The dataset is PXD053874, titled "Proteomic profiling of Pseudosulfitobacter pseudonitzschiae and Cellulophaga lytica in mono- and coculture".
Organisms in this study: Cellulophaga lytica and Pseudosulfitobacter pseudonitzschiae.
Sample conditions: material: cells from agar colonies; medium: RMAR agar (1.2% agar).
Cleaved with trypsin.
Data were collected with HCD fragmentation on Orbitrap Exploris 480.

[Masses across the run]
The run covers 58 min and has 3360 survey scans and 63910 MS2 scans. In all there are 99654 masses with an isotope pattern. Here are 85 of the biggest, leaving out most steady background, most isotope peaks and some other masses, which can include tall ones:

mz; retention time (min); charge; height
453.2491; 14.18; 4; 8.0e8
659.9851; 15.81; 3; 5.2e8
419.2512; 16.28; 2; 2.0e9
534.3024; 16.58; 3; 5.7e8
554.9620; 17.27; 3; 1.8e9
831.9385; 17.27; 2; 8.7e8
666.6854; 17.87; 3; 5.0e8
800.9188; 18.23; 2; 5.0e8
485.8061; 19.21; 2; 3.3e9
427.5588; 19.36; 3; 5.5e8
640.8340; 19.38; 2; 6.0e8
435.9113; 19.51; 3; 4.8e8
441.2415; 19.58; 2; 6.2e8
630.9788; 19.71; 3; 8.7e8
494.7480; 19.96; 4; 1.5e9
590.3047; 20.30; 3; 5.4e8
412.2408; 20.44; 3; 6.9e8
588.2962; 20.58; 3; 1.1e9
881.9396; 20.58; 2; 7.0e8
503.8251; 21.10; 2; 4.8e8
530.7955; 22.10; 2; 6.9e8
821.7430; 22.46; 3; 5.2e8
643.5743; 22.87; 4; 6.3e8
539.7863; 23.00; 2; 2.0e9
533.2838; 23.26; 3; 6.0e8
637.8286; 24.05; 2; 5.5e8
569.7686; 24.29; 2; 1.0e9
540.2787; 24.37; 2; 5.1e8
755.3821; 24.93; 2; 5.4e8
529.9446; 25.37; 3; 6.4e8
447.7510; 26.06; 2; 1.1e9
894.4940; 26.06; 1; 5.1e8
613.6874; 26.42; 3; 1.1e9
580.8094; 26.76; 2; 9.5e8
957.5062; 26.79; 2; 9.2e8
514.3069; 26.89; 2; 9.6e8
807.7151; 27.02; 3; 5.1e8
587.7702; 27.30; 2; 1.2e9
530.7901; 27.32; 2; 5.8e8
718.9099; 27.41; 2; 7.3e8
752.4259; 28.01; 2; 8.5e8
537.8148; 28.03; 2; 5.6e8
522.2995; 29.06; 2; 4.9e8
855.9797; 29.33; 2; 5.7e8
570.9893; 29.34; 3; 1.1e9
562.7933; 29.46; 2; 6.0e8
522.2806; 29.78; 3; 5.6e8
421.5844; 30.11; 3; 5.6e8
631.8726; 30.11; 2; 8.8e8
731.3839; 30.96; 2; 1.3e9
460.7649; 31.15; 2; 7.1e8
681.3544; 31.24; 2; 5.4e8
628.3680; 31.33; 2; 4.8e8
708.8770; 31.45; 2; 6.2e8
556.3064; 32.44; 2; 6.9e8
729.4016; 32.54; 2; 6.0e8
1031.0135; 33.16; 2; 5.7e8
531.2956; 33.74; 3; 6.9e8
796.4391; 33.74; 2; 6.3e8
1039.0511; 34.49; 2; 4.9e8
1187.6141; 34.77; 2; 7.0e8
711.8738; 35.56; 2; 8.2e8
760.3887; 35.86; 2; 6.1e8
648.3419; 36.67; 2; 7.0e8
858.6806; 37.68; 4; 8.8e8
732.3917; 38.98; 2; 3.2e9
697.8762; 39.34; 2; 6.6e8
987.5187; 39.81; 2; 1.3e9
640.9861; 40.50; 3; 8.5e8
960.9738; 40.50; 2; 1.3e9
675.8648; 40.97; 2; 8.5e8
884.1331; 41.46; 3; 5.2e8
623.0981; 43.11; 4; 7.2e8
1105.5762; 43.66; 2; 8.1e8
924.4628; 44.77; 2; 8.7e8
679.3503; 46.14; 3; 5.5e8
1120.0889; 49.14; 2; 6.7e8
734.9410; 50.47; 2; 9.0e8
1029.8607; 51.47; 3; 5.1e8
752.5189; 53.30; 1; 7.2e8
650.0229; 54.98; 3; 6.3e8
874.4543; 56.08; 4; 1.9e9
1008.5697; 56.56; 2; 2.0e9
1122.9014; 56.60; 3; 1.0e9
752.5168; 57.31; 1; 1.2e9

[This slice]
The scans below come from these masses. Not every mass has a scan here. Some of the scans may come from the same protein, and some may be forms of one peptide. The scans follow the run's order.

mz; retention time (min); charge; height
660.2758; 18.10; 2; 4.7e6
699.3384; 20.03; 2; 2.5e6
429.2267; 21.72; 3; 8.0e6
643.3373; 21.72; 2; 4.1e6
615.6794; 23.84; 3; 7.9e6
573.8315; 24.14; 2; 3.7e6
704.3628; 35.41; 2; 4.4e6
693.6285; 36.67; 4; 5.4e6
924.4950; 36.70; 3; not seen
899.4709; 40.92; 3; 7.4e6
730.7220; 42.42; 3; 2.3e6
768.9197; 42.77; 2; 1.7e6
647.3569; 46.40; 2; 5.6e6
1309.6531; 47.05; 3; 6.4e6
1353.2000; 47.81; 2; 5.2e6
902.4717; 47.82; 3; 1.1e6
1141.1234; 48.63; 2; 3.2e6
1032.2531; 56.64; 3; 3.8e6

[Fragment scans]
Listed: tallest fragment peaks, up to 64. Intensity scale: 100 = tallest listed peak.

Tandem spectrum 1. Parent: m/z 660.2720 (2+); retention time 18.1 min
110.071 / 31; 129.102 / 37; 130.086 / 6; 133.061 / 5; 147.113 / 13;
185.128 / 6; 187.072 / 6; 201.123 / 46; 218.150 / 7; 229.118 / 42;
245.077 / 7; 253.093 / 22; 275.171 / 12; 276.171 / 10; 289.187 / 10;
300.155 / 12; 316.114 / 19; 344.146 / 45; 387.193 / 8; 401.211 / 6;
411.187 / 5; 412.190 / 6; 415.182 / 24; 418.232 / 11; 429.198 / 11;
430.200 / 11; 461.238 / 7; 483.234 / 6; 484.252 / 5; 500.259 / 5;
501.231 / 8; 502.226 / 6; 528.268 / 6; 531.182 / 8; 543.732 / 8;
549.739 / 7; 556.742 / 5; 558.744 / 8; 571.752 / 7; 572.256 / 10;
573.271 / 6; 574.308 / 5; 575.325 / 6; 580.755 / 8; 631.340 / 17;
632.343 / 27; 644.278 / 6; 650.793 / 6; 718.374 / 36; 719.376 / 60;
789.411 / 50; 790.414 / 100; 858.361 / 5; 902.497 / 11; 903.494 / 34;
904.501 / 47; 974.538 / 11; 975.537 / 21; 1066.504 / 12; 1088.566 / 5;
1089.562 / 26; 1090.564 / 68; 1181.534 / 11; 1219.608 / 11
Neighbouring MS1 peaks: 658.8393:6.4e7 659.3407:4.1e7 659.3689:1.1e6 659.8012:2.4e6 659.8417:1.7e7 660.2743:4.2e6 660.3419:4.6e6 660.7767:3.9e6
Putative peptide: unidentified
Some peaks fit a peptide that may have been co-isolated: VEDALASGGVEAAK, charge 2, m/z 658.84; its peaks: y1 = 147.113, y2 = 218.150, b2 = 229.118, y3 = 289.187, b3 = 344.146, b4 = 415.182, y4 = 418.232, b5 = 528.268, y7 = 631.340, y8 = 718.374, y9 = 789.411, y10 = 902.497

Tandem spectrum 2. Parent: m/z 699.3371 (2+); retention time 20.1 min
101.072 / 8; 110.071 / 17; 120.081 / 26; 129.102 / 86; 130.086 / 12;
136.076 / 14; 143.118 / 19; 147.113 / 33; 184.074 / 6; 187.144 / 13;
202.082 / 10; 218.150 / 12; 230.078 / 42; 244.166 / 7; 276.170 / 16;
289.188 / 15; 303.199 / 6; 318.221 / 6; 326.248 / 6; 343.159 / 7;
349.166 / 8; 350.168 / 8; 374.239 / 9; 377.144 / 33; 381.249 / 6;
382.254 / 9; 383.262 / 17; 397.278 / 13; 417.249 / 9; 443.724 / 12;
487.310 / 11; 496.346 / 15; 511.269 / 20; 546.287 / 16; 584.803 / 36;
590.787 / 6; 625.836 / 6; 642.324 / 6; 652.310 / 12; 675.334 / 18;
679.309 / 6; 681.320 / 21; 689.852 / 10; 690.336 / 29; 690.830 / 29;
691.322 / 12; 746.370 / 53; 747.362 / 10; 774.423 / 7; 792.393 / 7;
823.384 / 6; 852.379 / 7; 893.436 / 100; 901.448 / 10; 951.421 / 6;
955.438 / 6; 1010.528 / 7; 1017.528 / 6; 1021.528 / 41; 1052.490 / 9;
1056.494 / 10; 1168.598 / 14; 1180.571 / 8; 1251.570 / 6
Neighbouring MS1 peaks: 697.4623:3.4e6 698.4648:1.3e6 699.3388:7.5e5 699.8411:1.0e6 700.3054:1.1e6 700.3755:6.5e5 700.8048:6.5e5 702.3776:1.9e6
Putative peptide: NDFKFAEEQAAK
Match probability: 99%
Identified fragments: y8 = 893.436, y1-H2O = 129.102, y7 = 746.370, b2 = 230.078, y9 = 1021.528, y10(2+) = 584.803, y1 = 147.113, b3 = 377.144, p-NH3(2+) = 690.830, p-H2O(2+) = 690.336, imm. F = 120.081, y9(2+) = 511.269, y6 = 675.334, int. FK = 276.170, y5 = 546.287, y3 = 289.188, y10 = 1168.598, y2 = 218.150, b5 = 652.310, y1-NH3 = 130.086, a2 = 202.082, y4 = 417.249, imm. Q = 101.072, b7 = 852.379, y11(2+) = 642.324, b11 = 1251.570

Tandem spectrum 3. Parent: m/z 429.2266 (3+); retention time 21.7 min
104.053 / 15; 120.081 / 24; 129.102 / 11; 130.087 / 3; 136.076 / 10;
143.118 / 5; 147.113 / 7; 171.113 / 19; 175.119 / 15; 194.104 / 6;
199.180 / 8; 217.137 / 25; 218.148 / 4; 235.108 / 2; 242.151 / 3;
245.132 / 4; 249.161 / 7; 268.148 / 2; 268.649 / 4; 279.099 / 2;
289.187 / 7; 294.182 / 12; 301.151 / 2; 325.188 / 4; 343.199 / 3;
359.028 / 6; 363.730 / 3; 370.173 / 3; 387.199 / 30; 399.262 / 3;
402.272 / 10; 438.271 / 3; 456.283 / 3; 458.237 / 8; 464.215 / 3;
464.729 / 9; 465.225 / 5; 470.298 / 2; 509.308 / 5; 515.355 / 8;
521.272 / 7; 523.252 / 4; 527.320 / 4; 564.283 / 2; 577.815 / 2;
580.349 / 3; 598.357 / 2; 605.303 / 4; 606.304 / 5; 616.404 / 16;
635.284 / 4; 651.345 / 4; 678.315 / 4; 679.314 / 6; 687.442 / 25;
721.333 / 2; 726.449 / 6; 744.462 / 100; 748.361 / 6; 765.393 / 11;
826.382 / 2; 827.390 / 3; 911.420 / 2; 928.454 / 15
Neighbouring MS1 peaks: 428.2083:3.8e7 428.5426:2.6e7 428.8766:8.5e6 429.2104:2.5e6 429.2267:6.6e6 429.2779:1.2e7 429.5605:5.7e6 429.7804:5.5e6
Putative peptide: MIIYNKNDFK
Match probability: 99%
Identified fragments: a2 = 217.137, imm. F = 120.081, imm. M = 104.053, y7 = 928.454, y2 = 294.182, y1-H2O = 129.102, y6 = 765.393, imm. Y = 136.076, y7(2+) = 464.729, y1 = 147.113, y6-NH3 = 748.361, b2 = 245.132, y5 = 651.345, y4 = 523.252, y1-NH3 = 130.087, y9(2+) = 577.815, y7-NH3 = 911.420
Apparently also in the isolation window: IGATILAAK, charge 2, m/z 429.28; its peaks: b2 = 171.113, b3 = 242.151, y3 = 289.187, b4 = 343.199, y4 = 402.272, b5 = 456.283, y5 = 515.355, y6 = 616.404, y7 = 687.442, y8 = 744.462

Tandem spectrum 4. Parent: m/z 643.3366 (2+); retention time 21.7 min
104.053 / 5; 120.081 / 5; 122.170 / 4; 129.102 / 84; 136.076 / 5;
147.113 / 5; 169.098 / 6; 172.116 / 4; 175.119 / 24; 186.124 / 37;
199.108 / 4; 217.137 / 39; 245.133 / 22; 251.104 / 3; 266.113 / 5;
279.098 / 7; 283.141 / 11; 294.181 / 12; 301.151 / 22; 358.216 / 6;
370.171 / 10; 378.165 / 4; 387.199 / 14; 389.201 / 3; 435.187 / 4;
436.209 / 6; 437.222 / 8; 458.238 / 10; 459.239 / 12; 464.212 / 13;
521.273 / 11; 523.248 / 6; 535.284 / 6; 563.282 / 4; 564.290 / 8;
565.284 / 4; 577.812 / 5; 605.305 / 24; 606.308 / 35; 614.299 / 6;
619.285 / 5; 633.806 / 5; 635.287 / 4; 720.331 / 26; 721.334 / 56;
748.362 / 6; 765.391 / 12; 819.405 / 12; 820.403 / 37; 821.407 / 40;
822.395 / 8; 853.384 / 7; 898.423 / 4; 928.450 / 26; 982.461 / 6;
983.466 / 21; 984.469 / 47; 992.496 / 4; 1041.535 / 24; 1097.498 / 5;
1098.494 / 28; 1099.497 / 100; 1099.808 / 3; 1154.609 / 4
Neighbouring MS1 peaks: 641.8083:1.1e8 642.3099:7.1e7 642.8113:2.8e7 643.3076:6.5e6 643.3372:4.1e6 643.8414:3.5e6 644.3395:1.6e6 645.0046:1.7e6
Same neutral mass as scan 3, in a different charge state and at about the same time. Recurring here: scan 3's b2, y1, y2, y4, y6, y7 and y9(2+).
Putative peptide: MIIYNKNDFK
Match probability: 99%
Identified fragments: y1-H2O = 129.102, a2 = 217.137, y7 = 928.450, y8 = 1041.535, b2 = 245.133, y6 = 765.391, y2 = 294.181, b4 = 521.273, y6-NH3 = 748.362, b3 = 358.216, y4 = 523.248, imm. F = 120.081, y9(2+) = 577.812, imm. M = 104.053, y1 = 147.113, imm. Y = 136.076, b8 = 992.496, y9 = 1154.609
Apparently also in the isolation window: GKDYVDFAPDR, charge 2, m/z 641.81; its peaks: y1 = 175.119, b2 = 186.124, b3 = 301.151, y3 = 387.199, y4 = 458.238, b4 = 464.212, b5 = 563.282, y5 = 605.305, y6 = 720.331, y8 = 982.461

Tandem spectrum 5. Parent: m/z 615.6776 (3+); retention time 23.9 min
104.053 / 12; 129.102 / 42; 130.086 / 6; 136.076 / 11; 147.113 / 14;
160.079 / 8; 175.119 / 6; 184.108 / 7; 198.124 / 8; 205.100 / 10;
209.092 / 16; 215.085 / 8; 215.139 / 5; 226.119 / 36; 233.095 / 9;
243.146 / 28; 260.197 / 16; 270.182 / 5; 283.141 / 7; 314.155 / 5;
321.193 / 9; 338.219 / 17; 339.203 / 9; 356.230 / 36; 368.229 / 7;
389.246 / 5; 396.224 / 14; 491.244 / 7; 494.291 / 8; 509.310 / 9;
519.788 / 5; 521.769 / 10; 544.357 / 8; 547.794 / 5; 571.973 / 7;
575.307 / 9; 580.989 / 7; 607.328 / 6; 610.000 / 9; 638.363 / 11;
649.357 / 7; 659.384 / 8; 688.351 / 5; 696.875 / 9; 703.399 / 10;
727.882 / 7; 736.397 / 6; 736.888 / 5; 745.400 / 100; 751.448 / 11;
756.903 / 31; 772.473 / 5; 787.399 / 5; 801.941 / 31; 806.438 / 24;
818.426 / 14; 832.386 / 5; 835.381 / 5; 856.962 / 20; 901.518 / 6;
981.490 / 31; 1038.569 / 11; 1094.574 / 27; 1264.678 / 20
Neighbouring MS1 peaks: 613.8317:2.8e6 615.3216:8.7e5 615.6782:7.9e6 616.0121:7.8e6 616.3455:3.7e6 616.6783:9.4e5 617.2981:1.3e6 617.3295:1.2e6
Putative peptide: NKLPQGIIYDKADELK
Match probability: 99%
Identified fragments: y13(2+) = 745.400, y1-H2O = 129.102, b2-NH3 = 226.119, b3 = 356.230, y14(2+) = 801.941, y8 = 981.490, b2 = 243.146, y9 = 1094.574, y11 = 1264.678, b3-H2O = 338.219, y2 = 260.197, y7 = 818.426, int. LPQG = 396.224, y1 = 147.113, b7 = 751.448, b6 = 638.363, imm. Y = 136.076, y6 = 703.399, y12(2+) = 696.875, p-NH3(3+) = 610.000, int. PQGII = 509.310, b3-NH3 = 339.203, y5 = 575.307, int. PQG = 283.141, y8(2+) = 491.244, y13-H2O(2+) = 736.397, y1-NH3 = 130.086, y9(2+) = 547.794, y13-NH3(2+) = 736.888
Apparently also in the isolation window: MTVSQMKHEIDKAGLR, charge 3, m/z 615.32; its peaks: y1 = 175.119, b2 = 233.095, y5 = 544.357, y6 = 659.384, y7 = 772.473, y9 = 1038.569

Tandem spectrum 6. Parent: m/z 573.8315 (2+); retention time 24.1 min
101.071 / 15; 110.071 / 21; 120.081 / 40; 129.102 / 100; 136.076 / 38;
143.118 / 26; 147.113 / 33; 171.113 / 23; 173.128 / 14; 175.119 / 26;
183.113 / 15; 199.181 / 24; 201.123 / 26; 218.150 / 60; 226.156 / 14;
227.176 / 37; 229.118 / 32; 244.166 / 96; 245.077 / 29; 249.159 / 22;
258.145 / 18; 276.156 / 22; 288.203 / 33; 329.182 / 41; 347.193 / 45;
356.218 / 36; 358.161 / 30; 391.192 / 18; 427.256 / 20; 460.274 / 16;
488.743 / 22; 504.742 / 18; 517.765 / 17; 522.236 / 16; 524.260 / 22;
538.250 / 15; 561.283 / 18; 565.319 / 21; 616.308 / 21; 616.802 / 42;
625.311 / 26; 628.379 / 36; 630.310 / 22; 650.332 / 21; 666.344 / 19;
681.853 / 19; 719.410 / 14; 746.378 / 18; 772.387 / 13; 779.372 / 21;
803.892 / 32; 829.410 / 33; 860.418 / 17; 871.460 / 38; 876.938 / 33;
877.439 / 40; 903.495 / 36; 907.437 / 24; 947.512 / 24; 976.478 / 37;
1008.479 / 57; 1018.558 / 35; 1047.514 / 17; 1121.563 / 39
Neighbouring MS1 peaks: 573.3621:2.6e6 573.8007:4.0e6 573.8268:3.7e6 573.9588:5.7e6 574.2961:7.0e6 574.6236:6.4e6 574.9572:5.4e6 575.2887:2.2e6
Putative peptide: KAEVNFTLPK
Match probability: 99%
Identified fragments: y1-H2O = 129.102, y2 = 244.166, b3 = 329.182, imm. F = 120.081, b8 = 903.495, y9 = 1018.558, y1 = 147.113, y8 = 947.512, p-NH3(2+) = 565.319, b2-NH3 = 183.113, y2-H2O = 226.156, y6 = 719.410

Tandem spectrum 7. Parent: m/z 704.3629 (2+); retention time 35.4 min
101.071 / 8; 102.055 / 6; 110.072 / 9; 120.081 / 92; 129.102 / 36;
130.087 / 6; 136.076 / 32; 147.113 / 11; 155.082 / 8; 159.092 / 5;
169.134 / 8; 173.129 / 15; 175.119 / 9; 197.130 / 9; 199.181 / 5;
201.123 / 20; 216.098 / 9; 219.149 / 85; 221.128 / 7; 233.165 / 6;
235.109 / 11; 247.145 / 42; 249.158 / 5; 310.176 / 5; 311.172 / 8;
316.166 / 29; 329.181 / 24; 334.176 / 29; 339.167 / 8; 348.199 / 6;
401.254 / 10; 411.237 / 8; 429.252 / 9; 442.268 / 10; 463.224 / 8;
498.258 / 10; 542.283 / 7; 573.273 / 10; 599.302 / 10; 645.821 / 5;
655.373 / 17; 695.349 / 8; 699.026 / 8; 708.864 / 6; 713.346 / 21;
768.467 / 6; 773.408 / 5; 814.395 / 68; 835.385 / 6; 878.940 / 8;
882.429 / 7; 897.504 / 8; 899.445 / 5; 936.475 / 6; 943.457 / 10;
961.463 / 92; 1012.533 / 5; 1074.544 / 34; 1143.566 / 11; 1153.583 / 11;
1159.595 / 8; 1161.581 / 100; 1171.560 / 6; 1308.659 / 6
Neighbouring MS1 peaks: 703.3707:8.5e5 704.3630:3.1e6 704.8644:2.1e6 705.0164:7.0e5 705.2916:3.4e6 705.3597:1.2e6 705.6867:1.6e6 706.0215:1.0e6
Putative peptide: VFSLFTNTSTYK
Match probability: 99%
Identified fragments: y10 = 1161.581, imm. F = 120.081, y8 = 961.463, a2 = 219.149, y7 = 814.395, b2 = 247.145, y1-H2O = 129.102, y9 = 1074.544, imm. Y = 136.076, b3 = 334.176, b3-H2O = 316.166, y6 = 713.346, int. SL = 201.123, int. SL-CO = 173.129, int. FS = 235.109, y10-H2O = 1143.566, y1 = 147.113, y4 = 498.258, y5 = 599.302, y8-H2O = 943.457, b4-H2O = 429.252, int. TN = 216.098, p-H2O(2+) = 695.349, y1-NH3 = 130.087, y11 = 1308.659, y2 = 310.176, y11-H2O(2+) = 645.821

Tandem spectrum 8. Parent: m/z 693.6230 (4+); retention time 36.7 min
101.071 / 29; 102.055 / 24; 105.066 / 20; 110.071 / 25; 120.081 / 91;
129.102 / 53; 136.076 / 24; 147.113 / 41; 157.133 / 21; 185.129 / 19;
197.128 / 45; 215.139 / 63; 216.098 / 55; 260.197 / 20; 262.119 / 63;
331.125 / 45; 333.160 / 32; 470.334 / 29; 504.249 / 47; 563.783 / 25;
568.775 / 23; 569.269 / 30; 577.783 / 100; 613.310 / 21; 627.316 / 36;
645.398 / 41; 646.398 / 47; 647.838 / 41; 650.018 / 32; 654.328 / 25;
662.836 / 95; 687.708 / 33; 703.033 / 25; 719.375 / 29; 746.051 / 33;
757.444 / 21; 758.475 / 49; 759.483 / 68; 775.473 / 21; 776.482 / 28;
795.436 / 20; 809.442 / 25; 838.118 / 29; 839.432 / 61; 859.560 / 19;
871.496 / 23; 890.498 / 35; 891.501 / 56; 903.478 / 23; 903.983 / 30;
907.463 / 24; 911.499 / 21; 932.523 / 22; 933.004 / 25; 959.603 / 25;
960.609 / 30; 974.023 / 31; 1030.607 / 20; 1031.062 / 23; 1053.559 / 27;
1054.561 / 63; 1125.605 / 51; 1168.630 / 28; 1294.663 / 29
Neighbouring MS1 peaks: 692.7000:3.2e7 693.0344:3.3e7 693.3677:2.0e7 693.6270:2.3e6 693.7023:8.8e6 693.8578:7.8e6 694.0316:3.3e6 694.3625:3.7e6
Putative peptide: EIQNNLLSLEHSSNQLHLNDVLLK
Match probability: 60%
Other possibilities: something else (40%)
Identified fragments: a2 = 215.139, y1-H2O = 129.102, y1 = 147.113, y17(2+) = 974.023, imm. Q = 101.071, imm. H = 110.071, y14(2+) = 809.442, a1 = 102.055, y2 = 260.197

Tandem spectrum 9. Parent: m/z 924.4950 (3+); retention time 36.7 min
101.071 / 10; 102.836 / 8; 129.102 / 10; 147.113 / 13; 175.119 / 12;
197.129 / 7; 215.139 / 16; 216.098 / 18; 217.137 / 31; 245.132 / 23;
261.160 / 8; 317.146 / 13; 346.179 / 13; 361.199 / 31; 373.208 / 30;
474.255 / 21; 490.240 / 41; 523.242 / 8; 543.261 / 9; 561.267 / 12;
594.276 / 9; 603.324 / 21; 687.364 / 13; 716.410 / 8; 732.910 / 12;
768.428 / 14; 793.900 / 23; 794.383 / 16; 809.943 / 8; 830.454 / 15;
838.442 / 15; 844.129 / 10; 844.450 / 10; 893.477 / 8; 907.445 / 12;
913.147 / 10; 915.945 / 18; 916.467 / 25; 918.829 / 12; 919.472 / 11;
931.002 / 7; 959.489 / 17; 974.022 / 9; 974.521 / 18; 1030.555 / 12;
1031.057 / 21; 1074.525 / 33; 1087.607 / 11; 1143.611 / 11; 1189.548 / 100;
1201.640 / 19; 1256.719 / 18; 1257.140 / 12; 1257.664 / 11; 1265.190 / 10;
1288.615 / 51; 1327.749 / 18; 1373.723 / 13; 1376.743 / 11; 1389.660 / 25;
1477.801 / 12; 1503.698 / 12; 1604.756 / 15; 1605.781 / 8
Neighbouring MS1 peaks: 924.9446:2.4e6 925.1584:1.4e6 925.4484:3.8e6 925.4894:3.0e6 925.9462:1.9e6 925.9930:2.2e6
Putative peptide: EIQNNLLSLEHSSNQLHLNDVLLK
Match probability: 60%
Other possibilities: something else (40%)
Identified fragments: y18(2+) M+1 = 1031.057, y17(2+) M+1 = 974.521, a2 = 215.139, y1 = 147.113, y18(2+) = 1030.555, p-NH3(3+) = 918.829, y12-NH3 = 1376.743, imm. Q = 101.071, y22(2+) = 1265.190, y1-H2O = 129.102, y17(2+) = 974.022
Apparently also in the isolation window: MLTNTVDDENLIEWR, charge 2, m/z 924.94; its peaks: y1 = 175.119, b2 = 245.132, b3 = 346.179, y2 = 361.199, y3 = 490.240, b5 = 561.267, y4 = 603.324, y5 = 716.410, y6 = 830.454, y7 = 959.489, y8 = 1074.525, y9 = 1189.548, y10 = 1288.615, y11 = 1389.660, y12 = 1503.698, y13 = 1604.756

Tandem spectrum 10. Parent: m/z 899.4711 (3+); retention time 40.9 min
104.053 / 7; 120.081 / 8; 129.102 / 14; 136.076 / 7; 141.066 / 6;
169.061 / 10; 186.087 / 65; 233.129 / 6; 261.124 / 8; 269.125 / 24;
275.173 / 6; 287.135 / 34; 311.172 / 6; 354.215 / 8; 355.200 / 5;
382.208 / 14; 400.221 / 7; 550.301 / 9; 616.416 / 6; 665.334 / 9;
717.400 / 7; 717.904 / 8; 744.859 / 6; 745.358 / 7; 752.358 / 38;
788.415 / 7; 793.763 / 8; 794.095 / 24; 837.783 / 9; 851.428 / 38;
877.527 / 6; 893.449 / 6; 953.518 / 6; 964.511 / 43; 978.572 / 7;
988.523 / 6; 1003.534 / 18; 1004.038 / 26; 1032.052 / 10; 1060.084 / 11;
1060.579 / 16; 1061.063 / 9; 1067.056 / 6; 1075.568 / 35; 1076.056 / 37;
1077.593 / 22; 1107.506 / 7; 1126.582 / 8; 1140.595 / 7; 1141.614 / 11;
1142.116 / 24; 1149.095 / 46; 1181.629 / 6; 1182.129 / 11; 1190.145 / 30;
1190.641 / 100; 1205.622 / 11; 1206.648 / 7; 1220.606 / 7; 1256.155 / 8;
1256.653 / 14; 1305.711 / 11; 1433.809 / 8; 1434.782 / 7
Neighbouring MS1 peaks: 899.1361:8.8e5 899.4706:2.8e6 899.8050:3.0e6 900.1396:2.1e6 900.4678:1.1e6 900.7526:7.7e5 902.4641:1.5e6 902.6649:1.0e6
Putative peptide: ANTLFSSNNNSIKDLIIVSDFQQK
Match probability: 99%
Identified fragments: b2 = 186.087, y20(2+) = 1149.095, y8 = 964.511, y6 = 752.358, y7 = 851.428, y19(2+) = 1075.568, b3 = 287.135, b3-H2O = 269.125, y9 = 1077.593, y9-NH3 = 1060.579, y22(2+) M+1 = 1256.653, y1-H2O = 129.102, b4-H2O = 382.208, y11 = 1305.711, y21(2+) = 1205.622, b2-NH3 = 169.061, y18(2+) = 1032.052, y4 = 550.301, y5 = 665.334, y12 = 1433.809, imm. F = 120.081, y22(2+) = 1256.155, y12(2+) M+1 = 717.904, b4 = 400.221, y20-NH3(2+) = 1140.595, b14-NH3(2+) = 745.358, y12(2+) = 717.400, y17(2+) = 988.523, y2 = 275.173, y19-NH3(2+) = 1067.056, b14-H2O(2+) = 744.859

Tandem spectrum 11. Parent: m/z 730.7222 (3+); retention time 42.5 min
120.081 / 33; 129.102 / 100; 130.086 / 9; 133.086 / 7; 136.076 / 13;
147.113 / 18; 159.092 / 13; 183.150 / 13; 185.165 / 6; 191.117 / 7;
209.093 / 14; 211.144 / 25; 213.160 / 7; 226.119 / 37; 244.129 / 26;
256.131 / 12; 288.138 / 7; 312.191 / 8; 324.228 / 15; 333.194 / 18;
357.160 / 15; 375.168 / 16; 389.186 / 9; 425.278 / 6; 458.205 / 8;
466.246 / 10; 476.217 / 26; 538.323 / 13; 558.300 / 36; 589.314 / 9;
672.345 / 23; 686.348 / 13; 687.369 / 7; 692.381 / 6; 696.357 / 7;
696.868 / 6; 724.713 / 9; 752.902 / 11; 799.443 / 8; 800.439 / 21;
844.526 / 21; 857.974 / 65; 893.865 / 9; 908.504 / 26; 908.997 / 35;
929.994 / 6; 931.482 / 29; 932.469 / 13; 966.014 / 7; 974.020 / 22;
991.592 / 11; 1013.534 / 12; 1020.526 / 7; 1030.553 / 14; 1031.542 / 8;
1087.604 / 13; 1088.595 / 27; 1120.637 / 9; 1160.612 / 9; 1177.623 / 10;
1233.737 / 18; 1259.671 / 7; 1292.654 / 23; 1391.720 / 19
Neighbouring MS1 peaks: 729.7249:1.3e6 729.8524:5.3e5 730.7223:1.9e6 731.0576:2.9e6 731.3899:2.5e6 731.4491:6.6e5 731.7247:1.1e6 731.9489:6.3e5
Putative peptide: DKMTPLIVDFVMKNPQWK
Match probability: 99%
Identified fragments: y1-H2O = 129.102, y14(2+) = 857.974, b2-H2O = 226.119, y4 = 558.300, imm. F = 120.081, y7 = 931.482, b2 = 244.129, b4 = 476.217, y15(2+) = 908.504, int. PL = 211.144, y5 = 672.345, y10 = 1292.654, y16(2+) = 974.020, y6 = 800.439, y11 = 1391.720, y2 = 333.194, y1 = 147.113, b3 = 375.168, b3-H2O = 357.160, int. PLI = 324.228, y8 = 1030.553, b6 = 686.348, imm. W = 159.092, int. PLIVD = 538.323, int. PL-CO = 183.150, b9 = 1013.534, y12(2+) = 752.902, y9 = 1177.623, y7(2+) = 466.246, y9(2+) = 589.314, b10 = 1160.612, y1-NH3 = 130.086, p-H2O(3+) = 724.713, b4-H2O = 458.205, int. TPL = 312.191, b7 = 799.443, b11 = 1259.671, int. IV = 213.160, y11-H2O(2+) = 687.369, y11(2+) = 696.357, y17(3+) = 692.381, int. TPLI = 425.278, int. IV-CO = 185.165

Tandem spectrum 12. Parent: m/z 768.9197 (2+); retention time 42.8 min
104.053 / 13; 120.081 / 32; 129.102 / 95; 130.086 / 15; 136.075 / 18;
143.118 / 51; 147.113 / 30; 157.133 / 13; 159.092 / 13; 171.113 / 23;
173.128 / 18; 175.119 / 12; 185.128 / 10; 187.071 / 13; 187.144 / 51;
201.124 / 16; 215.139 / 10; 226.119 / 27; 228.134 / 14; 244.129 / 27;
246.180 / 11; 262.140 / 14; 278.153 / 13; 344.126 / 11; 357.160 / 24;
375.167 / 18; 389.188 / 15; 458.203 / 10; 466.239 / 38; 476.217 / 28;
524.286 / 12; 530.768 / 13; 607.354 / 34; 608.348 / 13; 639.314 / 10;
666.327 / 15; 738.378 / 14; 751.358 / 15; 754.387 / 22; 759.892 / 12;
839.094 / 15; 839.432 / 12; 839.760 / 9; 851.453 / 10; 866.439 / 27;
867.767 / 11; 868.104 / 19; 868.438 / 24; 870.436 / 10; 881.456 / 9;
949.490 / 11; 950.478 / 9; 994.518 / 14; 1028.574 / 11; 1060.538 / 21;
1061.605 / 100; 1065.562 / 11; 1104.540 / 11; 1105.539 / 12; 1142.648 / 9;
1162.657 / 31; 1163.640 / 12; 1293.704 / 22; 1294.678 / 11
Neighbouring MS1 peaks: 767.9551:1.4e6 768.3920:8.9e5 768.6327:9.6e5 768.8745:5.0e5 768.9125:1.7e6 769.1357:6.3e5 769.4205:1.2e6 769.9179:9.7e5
Relative to scan 11, the neutral mass is about 653.32 Da lighter. The peaks in common include scan 11's b2, b3, b4 and y1.
Putative peptide: DKMTPLIVDFVMK
Match probability: 90%
Identified fragments: y9 = 1061.605, y1-H2O = 129.102, imm. F = 120.081, y10 = 1162.657, y1 = 147.113, b4 = 476.217, b2-H2O = 226.119, b2 = 244.129, b3-H2O = 357.160, y11 = 1293.704, b3 = 375.167, y1-NH3 = 130.086, y6 = 738.378, imm. M = 104.053, y2 = 278.153, p-H2O(2+) = 759.892, y4 = 524.286, b4-H2O = 458.203, y5 = 639.314, y7 = 851.453

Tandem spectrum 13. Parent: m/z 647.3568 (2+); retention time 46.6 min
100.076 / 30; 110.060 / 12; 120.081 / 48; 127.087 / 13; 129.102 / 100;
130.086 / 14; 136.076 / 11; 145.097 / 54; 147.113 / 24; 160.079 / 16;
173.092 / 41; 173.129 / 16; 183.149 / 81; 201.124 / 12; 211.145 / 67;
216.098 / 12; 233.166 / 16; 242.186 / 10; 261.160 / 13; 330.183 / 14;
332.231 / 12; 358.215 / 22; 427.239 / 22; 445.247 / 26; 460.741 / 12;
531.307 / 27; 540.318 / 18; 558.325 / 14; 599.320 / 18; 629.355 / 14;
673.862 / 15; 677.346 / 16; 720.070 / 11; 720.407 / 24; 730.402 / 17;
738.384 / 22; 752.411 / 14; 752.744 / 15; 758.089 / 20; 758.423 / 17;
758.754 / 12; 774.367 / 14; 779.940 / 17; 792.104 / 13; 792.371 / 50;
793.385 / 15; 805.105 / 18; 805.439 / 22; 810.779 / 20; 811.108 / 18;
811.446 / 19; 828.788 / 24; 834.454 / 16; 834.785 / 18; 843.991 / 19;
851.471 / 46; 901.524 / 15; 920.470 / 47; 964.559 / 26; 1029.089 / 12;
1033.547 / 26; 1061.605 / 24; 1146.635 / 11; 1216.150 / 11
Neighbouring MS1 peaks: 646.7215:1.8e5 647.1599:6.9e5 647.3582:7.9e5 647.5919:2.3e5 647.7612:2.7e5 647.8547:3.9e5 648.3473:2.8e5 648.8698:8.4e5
Compared with scan 12, this peptide measures about 243.13 Da lighter. Recurring here: that scan's y1, y6, y7 and y9.
Putative peptide: MTPLIVDFVMK
Match probability: 70%
Other possibilities: something else (30%)
Identified fragments: y1-H2O = 129.102, imm. F = 120.081, y7 = 851.471, y9(2+) = 531.307, y8 = 964.559, y1 = 147.113, y9 = 1061.605, y6 = 738.384, y1-NH3 = 130.086, b7-H2O = 752.411

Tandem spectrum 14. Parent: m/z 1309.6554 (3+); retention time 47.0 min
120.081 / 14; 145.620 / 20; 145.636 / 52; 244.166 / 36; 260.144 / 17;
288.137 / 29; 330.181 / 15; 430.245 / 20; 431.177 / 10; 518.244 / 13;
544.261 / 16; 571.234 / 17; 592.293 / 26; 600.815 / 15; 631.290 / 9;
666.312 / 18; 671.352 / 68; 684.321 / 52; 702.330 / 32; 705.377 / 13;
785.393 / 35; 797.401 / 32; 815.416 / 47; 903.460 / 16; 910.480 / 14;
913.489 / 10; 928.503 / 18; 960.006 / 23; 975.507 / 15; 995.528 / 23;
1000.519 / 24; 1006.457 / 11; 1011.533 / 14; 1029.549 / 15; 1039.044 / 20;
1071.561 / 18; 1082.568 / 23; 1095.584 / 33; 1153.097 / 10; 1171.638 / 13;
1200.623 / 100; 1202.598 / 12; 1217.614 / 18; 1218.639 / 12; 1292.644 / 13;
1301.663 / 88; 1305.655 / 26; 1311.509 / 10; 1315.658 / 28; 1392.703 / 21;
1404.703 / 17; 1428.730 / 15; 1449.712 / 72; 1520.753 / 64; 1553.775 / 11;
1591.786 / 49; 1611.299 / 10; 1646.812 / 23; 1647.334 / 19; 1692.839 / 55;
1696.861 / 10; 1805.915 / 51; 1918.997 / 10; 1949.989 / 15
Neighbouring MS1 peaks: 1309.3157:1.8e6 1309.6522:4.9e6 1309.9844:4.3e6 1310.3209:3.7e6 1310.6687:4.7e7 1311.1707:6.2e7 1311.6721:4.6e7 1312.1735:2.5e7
Putative peptide: unidentified

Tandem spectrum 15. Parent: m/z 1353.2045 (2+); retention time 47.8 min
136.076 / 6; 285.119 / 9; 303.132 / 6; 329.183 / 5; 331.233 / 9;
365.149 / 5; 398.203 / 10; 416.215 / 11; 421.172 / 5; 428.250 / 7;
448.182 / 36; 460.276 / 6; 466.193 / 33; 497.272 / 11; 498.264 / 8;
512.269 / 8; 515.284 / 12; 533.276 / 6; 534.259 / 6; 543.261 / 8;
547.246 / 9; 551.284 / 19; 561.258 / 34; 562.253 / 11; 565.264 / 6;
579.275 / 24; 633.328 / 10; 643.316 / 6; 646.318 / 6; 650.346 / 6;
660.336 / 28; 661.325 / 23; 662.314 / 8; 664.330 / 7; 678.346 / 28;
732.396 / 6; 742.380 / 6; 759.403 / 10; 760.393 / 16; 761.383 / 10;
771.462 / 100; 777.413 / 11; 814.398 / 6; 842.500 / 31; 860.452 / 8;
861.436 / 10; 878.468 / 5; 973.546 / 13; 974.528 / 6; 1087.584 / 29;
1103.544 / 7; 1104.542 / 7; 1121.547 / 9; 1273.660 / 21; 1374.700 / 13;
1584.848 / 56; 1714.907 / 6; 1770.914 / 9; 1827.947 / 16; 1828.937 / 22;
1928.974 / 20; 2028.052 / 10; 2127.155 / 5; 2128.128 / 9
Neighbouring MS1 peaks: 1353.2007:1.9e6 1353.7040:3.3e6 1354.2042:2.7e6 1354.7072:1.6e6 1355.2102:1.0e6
Putative peptide: YSNTIVVTGGEPLTWNMAPLTEALK
Match probability: 99%
Identified fragments: y7 = 771.462, y14 = 1584.848, b4-H2O = 448.182, b4 = 466.193, y8 = 842.500, y10 = 1087.584, b6-H2O = 660.336, b6 = 678.346, b5 = 579.275, b6-NH3 = 661.325, y17 M+1 = 1828.937, y11 = 1273.660, y18 = 1928.974, a5 = 551.284, b7-NH3 = 760.393, y17 = 1827.947, y9 = 973.546, y12 = 1374.700, b7 = 777.413, b5-NH3 = 562.253, int. SNTI = 416.215, b8-NH3 = 861.436, y19 = 2028.052, b7-H2O = 759.403, y3 = 331.233, y16 = 1770.914, b11 = 1121.547, int. SNT-H2O = 285.119, int. PLTEA = 512.269, b8-H2O = 860.452, int. NTIV = 428.250, b11-H2O M+1 = 1104.542, b11-H2O = 1103.544, int. SNT = 303.132, y4 = 460.276, imm. Y = 136.076, b8 = 878.468, b3 = 365.149, int. NTI = 329.183

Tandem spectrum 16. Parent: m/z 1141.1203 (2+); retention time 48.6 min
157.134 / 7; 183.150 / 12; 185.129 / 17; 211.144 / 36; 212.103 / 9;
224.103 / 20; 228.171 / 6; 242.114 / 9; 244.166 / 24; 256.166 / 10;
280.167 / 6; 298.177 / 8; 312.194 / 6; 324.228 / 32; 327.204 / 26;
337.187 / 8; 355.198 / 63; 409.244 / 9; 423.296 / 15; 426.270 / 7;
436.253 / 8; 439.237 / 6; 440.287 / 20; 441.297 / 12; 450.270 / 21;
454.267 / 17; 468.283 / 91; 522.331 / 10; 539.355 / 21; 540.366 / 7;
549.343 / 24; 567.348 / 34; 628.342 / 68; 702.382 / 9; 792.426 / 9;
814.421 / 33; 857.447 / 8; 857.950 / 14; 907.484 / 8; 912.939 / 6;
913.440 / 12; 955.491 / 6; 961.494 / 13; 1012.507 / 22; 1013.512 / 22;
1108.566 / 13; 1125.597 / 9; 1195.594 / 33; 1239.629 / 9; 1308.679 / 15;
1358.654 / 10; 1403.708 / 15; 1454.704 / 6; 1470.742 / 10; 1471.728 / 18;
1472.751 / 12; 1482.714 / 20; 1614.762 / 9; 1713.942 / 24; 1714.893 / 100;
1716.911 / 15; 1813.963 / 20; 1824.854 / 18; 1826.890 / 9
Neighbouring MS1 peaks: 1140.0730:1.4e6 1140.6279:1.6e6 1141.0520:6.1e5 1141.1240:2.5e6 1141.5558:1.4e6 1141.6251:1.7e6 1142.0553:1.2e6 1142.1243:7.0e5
Putative peptide: GSPLIVPTLYN[+0.9840]IGYSSFNIPK
Match probability: 80%
Other possibilities: GSPLIVPTLYNIGYSSFNIPK at M+1 (5%)
Deamidation and a 13C precursor both add about 1 Da.
Identified fragments (best match): y15 = 1714.893, b5 = 468.283, b4 = 355.198, int. PL = 211.144, b6 = 567.348, int. PLI = 324.228, a4 = 327.204, b6-H2O = 549.343, y2 = 244.166, y9 M+1 = 1013.512, y9 = 1012.507, a6 = 539.355, b5-H2O = 450.270, y16 = 1813.963, b3-H2O = 224.103, a5 = 440.287, y4-NH3 = 454.267, y12 = 1403.708, int. PLIV = 423.296, y15(2+) = 857.950, y10-NH3 = 1108.566, int. PL-CO = 183.150, b14-NH3 = 1472.751, y10 = 1125.597, y7 = 792.426, b3 = 242.114, int. SPL = 298.177, b4-H2O = 337.187, y16(2+) = 907.484, int. PTL = 312.194, y8 = 955.491, int. SPL-H2O = 280.167

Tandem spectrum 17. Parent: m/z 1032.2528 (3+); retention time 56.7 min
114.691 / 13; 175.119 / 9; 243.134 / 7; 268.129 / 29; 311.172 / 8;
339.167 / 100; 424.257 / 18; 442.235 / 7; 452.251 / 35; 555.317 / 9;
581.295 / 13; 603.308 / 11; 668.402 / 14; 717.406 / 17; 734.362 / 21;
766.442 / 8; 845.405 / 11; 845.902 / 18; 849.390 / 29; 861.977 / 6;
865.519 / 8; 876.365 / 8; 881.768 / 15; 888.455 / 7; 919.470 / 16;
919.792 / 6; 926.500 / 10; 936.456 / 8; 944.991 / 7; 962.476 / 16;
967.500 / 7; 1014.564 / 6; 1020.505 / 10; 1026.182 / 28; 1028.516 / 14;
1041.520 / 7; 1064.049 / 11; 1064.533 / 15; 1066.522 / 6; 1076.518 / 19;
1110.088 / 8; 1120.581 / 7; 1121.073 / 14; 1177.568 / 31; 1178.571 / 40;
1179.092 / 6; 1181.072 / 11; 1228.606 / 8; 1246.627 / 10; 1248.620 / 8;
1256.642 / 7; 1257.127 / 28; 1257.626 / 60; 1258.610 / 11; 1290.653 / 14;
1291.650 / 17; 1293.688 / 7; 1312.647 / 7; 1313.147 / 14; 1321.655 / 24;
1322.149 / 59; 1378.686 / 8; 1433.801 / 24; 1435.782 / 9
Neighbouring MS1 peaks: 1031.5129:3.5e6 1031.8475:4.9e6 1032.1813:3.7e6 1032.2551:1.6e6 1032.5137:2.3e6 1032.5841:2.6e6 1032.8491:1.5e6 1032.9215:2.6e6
Putative peptide: IPSQNLIVLNEVDLIPESLKNAIVSFTK
Match probability: 60%
Other possibilities: something else (40%)
Identified fragments: y13 = 1433.801, y13(2+) = 717.406, b13 = 1435.782, b7 = 766.442, b8 = 865.519

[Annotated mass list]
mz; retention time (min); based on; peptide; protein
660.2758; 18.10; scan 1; no label; -
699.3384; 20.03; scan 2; NDFKFAEEQAAK; queE
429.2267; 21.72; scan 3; MIIYNKNDFK; queE
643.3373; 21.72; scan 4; MIIYNKNDFK; queE
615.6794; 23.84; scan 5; NKLPQGIIYDKADELK; queE
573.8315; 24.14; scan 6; KAEVNFTLPK; Double-transmembrane region domain protein (F0RAY2)
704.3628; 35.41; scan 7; VFSLFTNTSTYK; Double-transmembrane region domain protein (F0RAY2)
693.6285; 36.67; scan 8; EIQNNLLSLEHSSNQLHLNDVLLK (uncertain); Double-transmembrane region domain protein (F0RAY2), if the peptide is right
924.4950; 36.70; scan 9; EIQNNLLSLEHSSNQLHLNDVLLK (uncertain); Double-transmembrane region domain protein (F0RAY2), if the peptide is right
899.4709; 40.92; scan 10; ANTLFSSNNNSIKDLIIVSDFQQK; Double-transmembrane region domain protein (F0RAY2)
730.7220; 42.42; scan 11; DKMTPLIVDFVMKNPQWK; queE
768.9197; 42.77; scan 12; DKMTPLIVDFVMK; queE
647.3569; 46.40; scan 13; MTPLIVDFVMK (uncertain); queE, if the peptide is right
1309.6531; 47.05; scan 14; no label; -
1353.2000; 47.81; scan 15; YSNTIVVTGGEPLTWNMAPLTEALK; queE
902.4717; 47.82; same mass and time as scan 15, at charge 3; YSNTIVVTGGEPLTWNMAPLTEALK; queE
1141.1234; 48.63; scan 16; GSPLIVPTLYN[+0.9840]IGYSSFNIPK (uncertain); Double-transmembrane region domain protein (F0RAY2)
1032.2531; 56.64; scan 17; IPSQNLIVLNEVDLIPESLKNAIVSFTK (uncertain); Double-transmembrane region domain protein (F0RAY2), if the peptide is right

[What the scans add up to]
- Scans 2, 3, 4, 5, 11, 12 and 15: 6 peptides of 7-carboxy-7-deazaguanine synthase (queE, F0RF37). These scans cover residues 82-106, 136-169 and 186-203 of its 215 residues. Scan 13 may belong here too.
- Scans 6, 7, 10 and 16: 4 peptides of Double-transmembrane region domain protein (Celly_2742, F0RAY2). These scans cover residues 125-136, 166-189, 269-278 and 484-504 of its 640 residues. Scans 8, 9 and 17 may belong here too.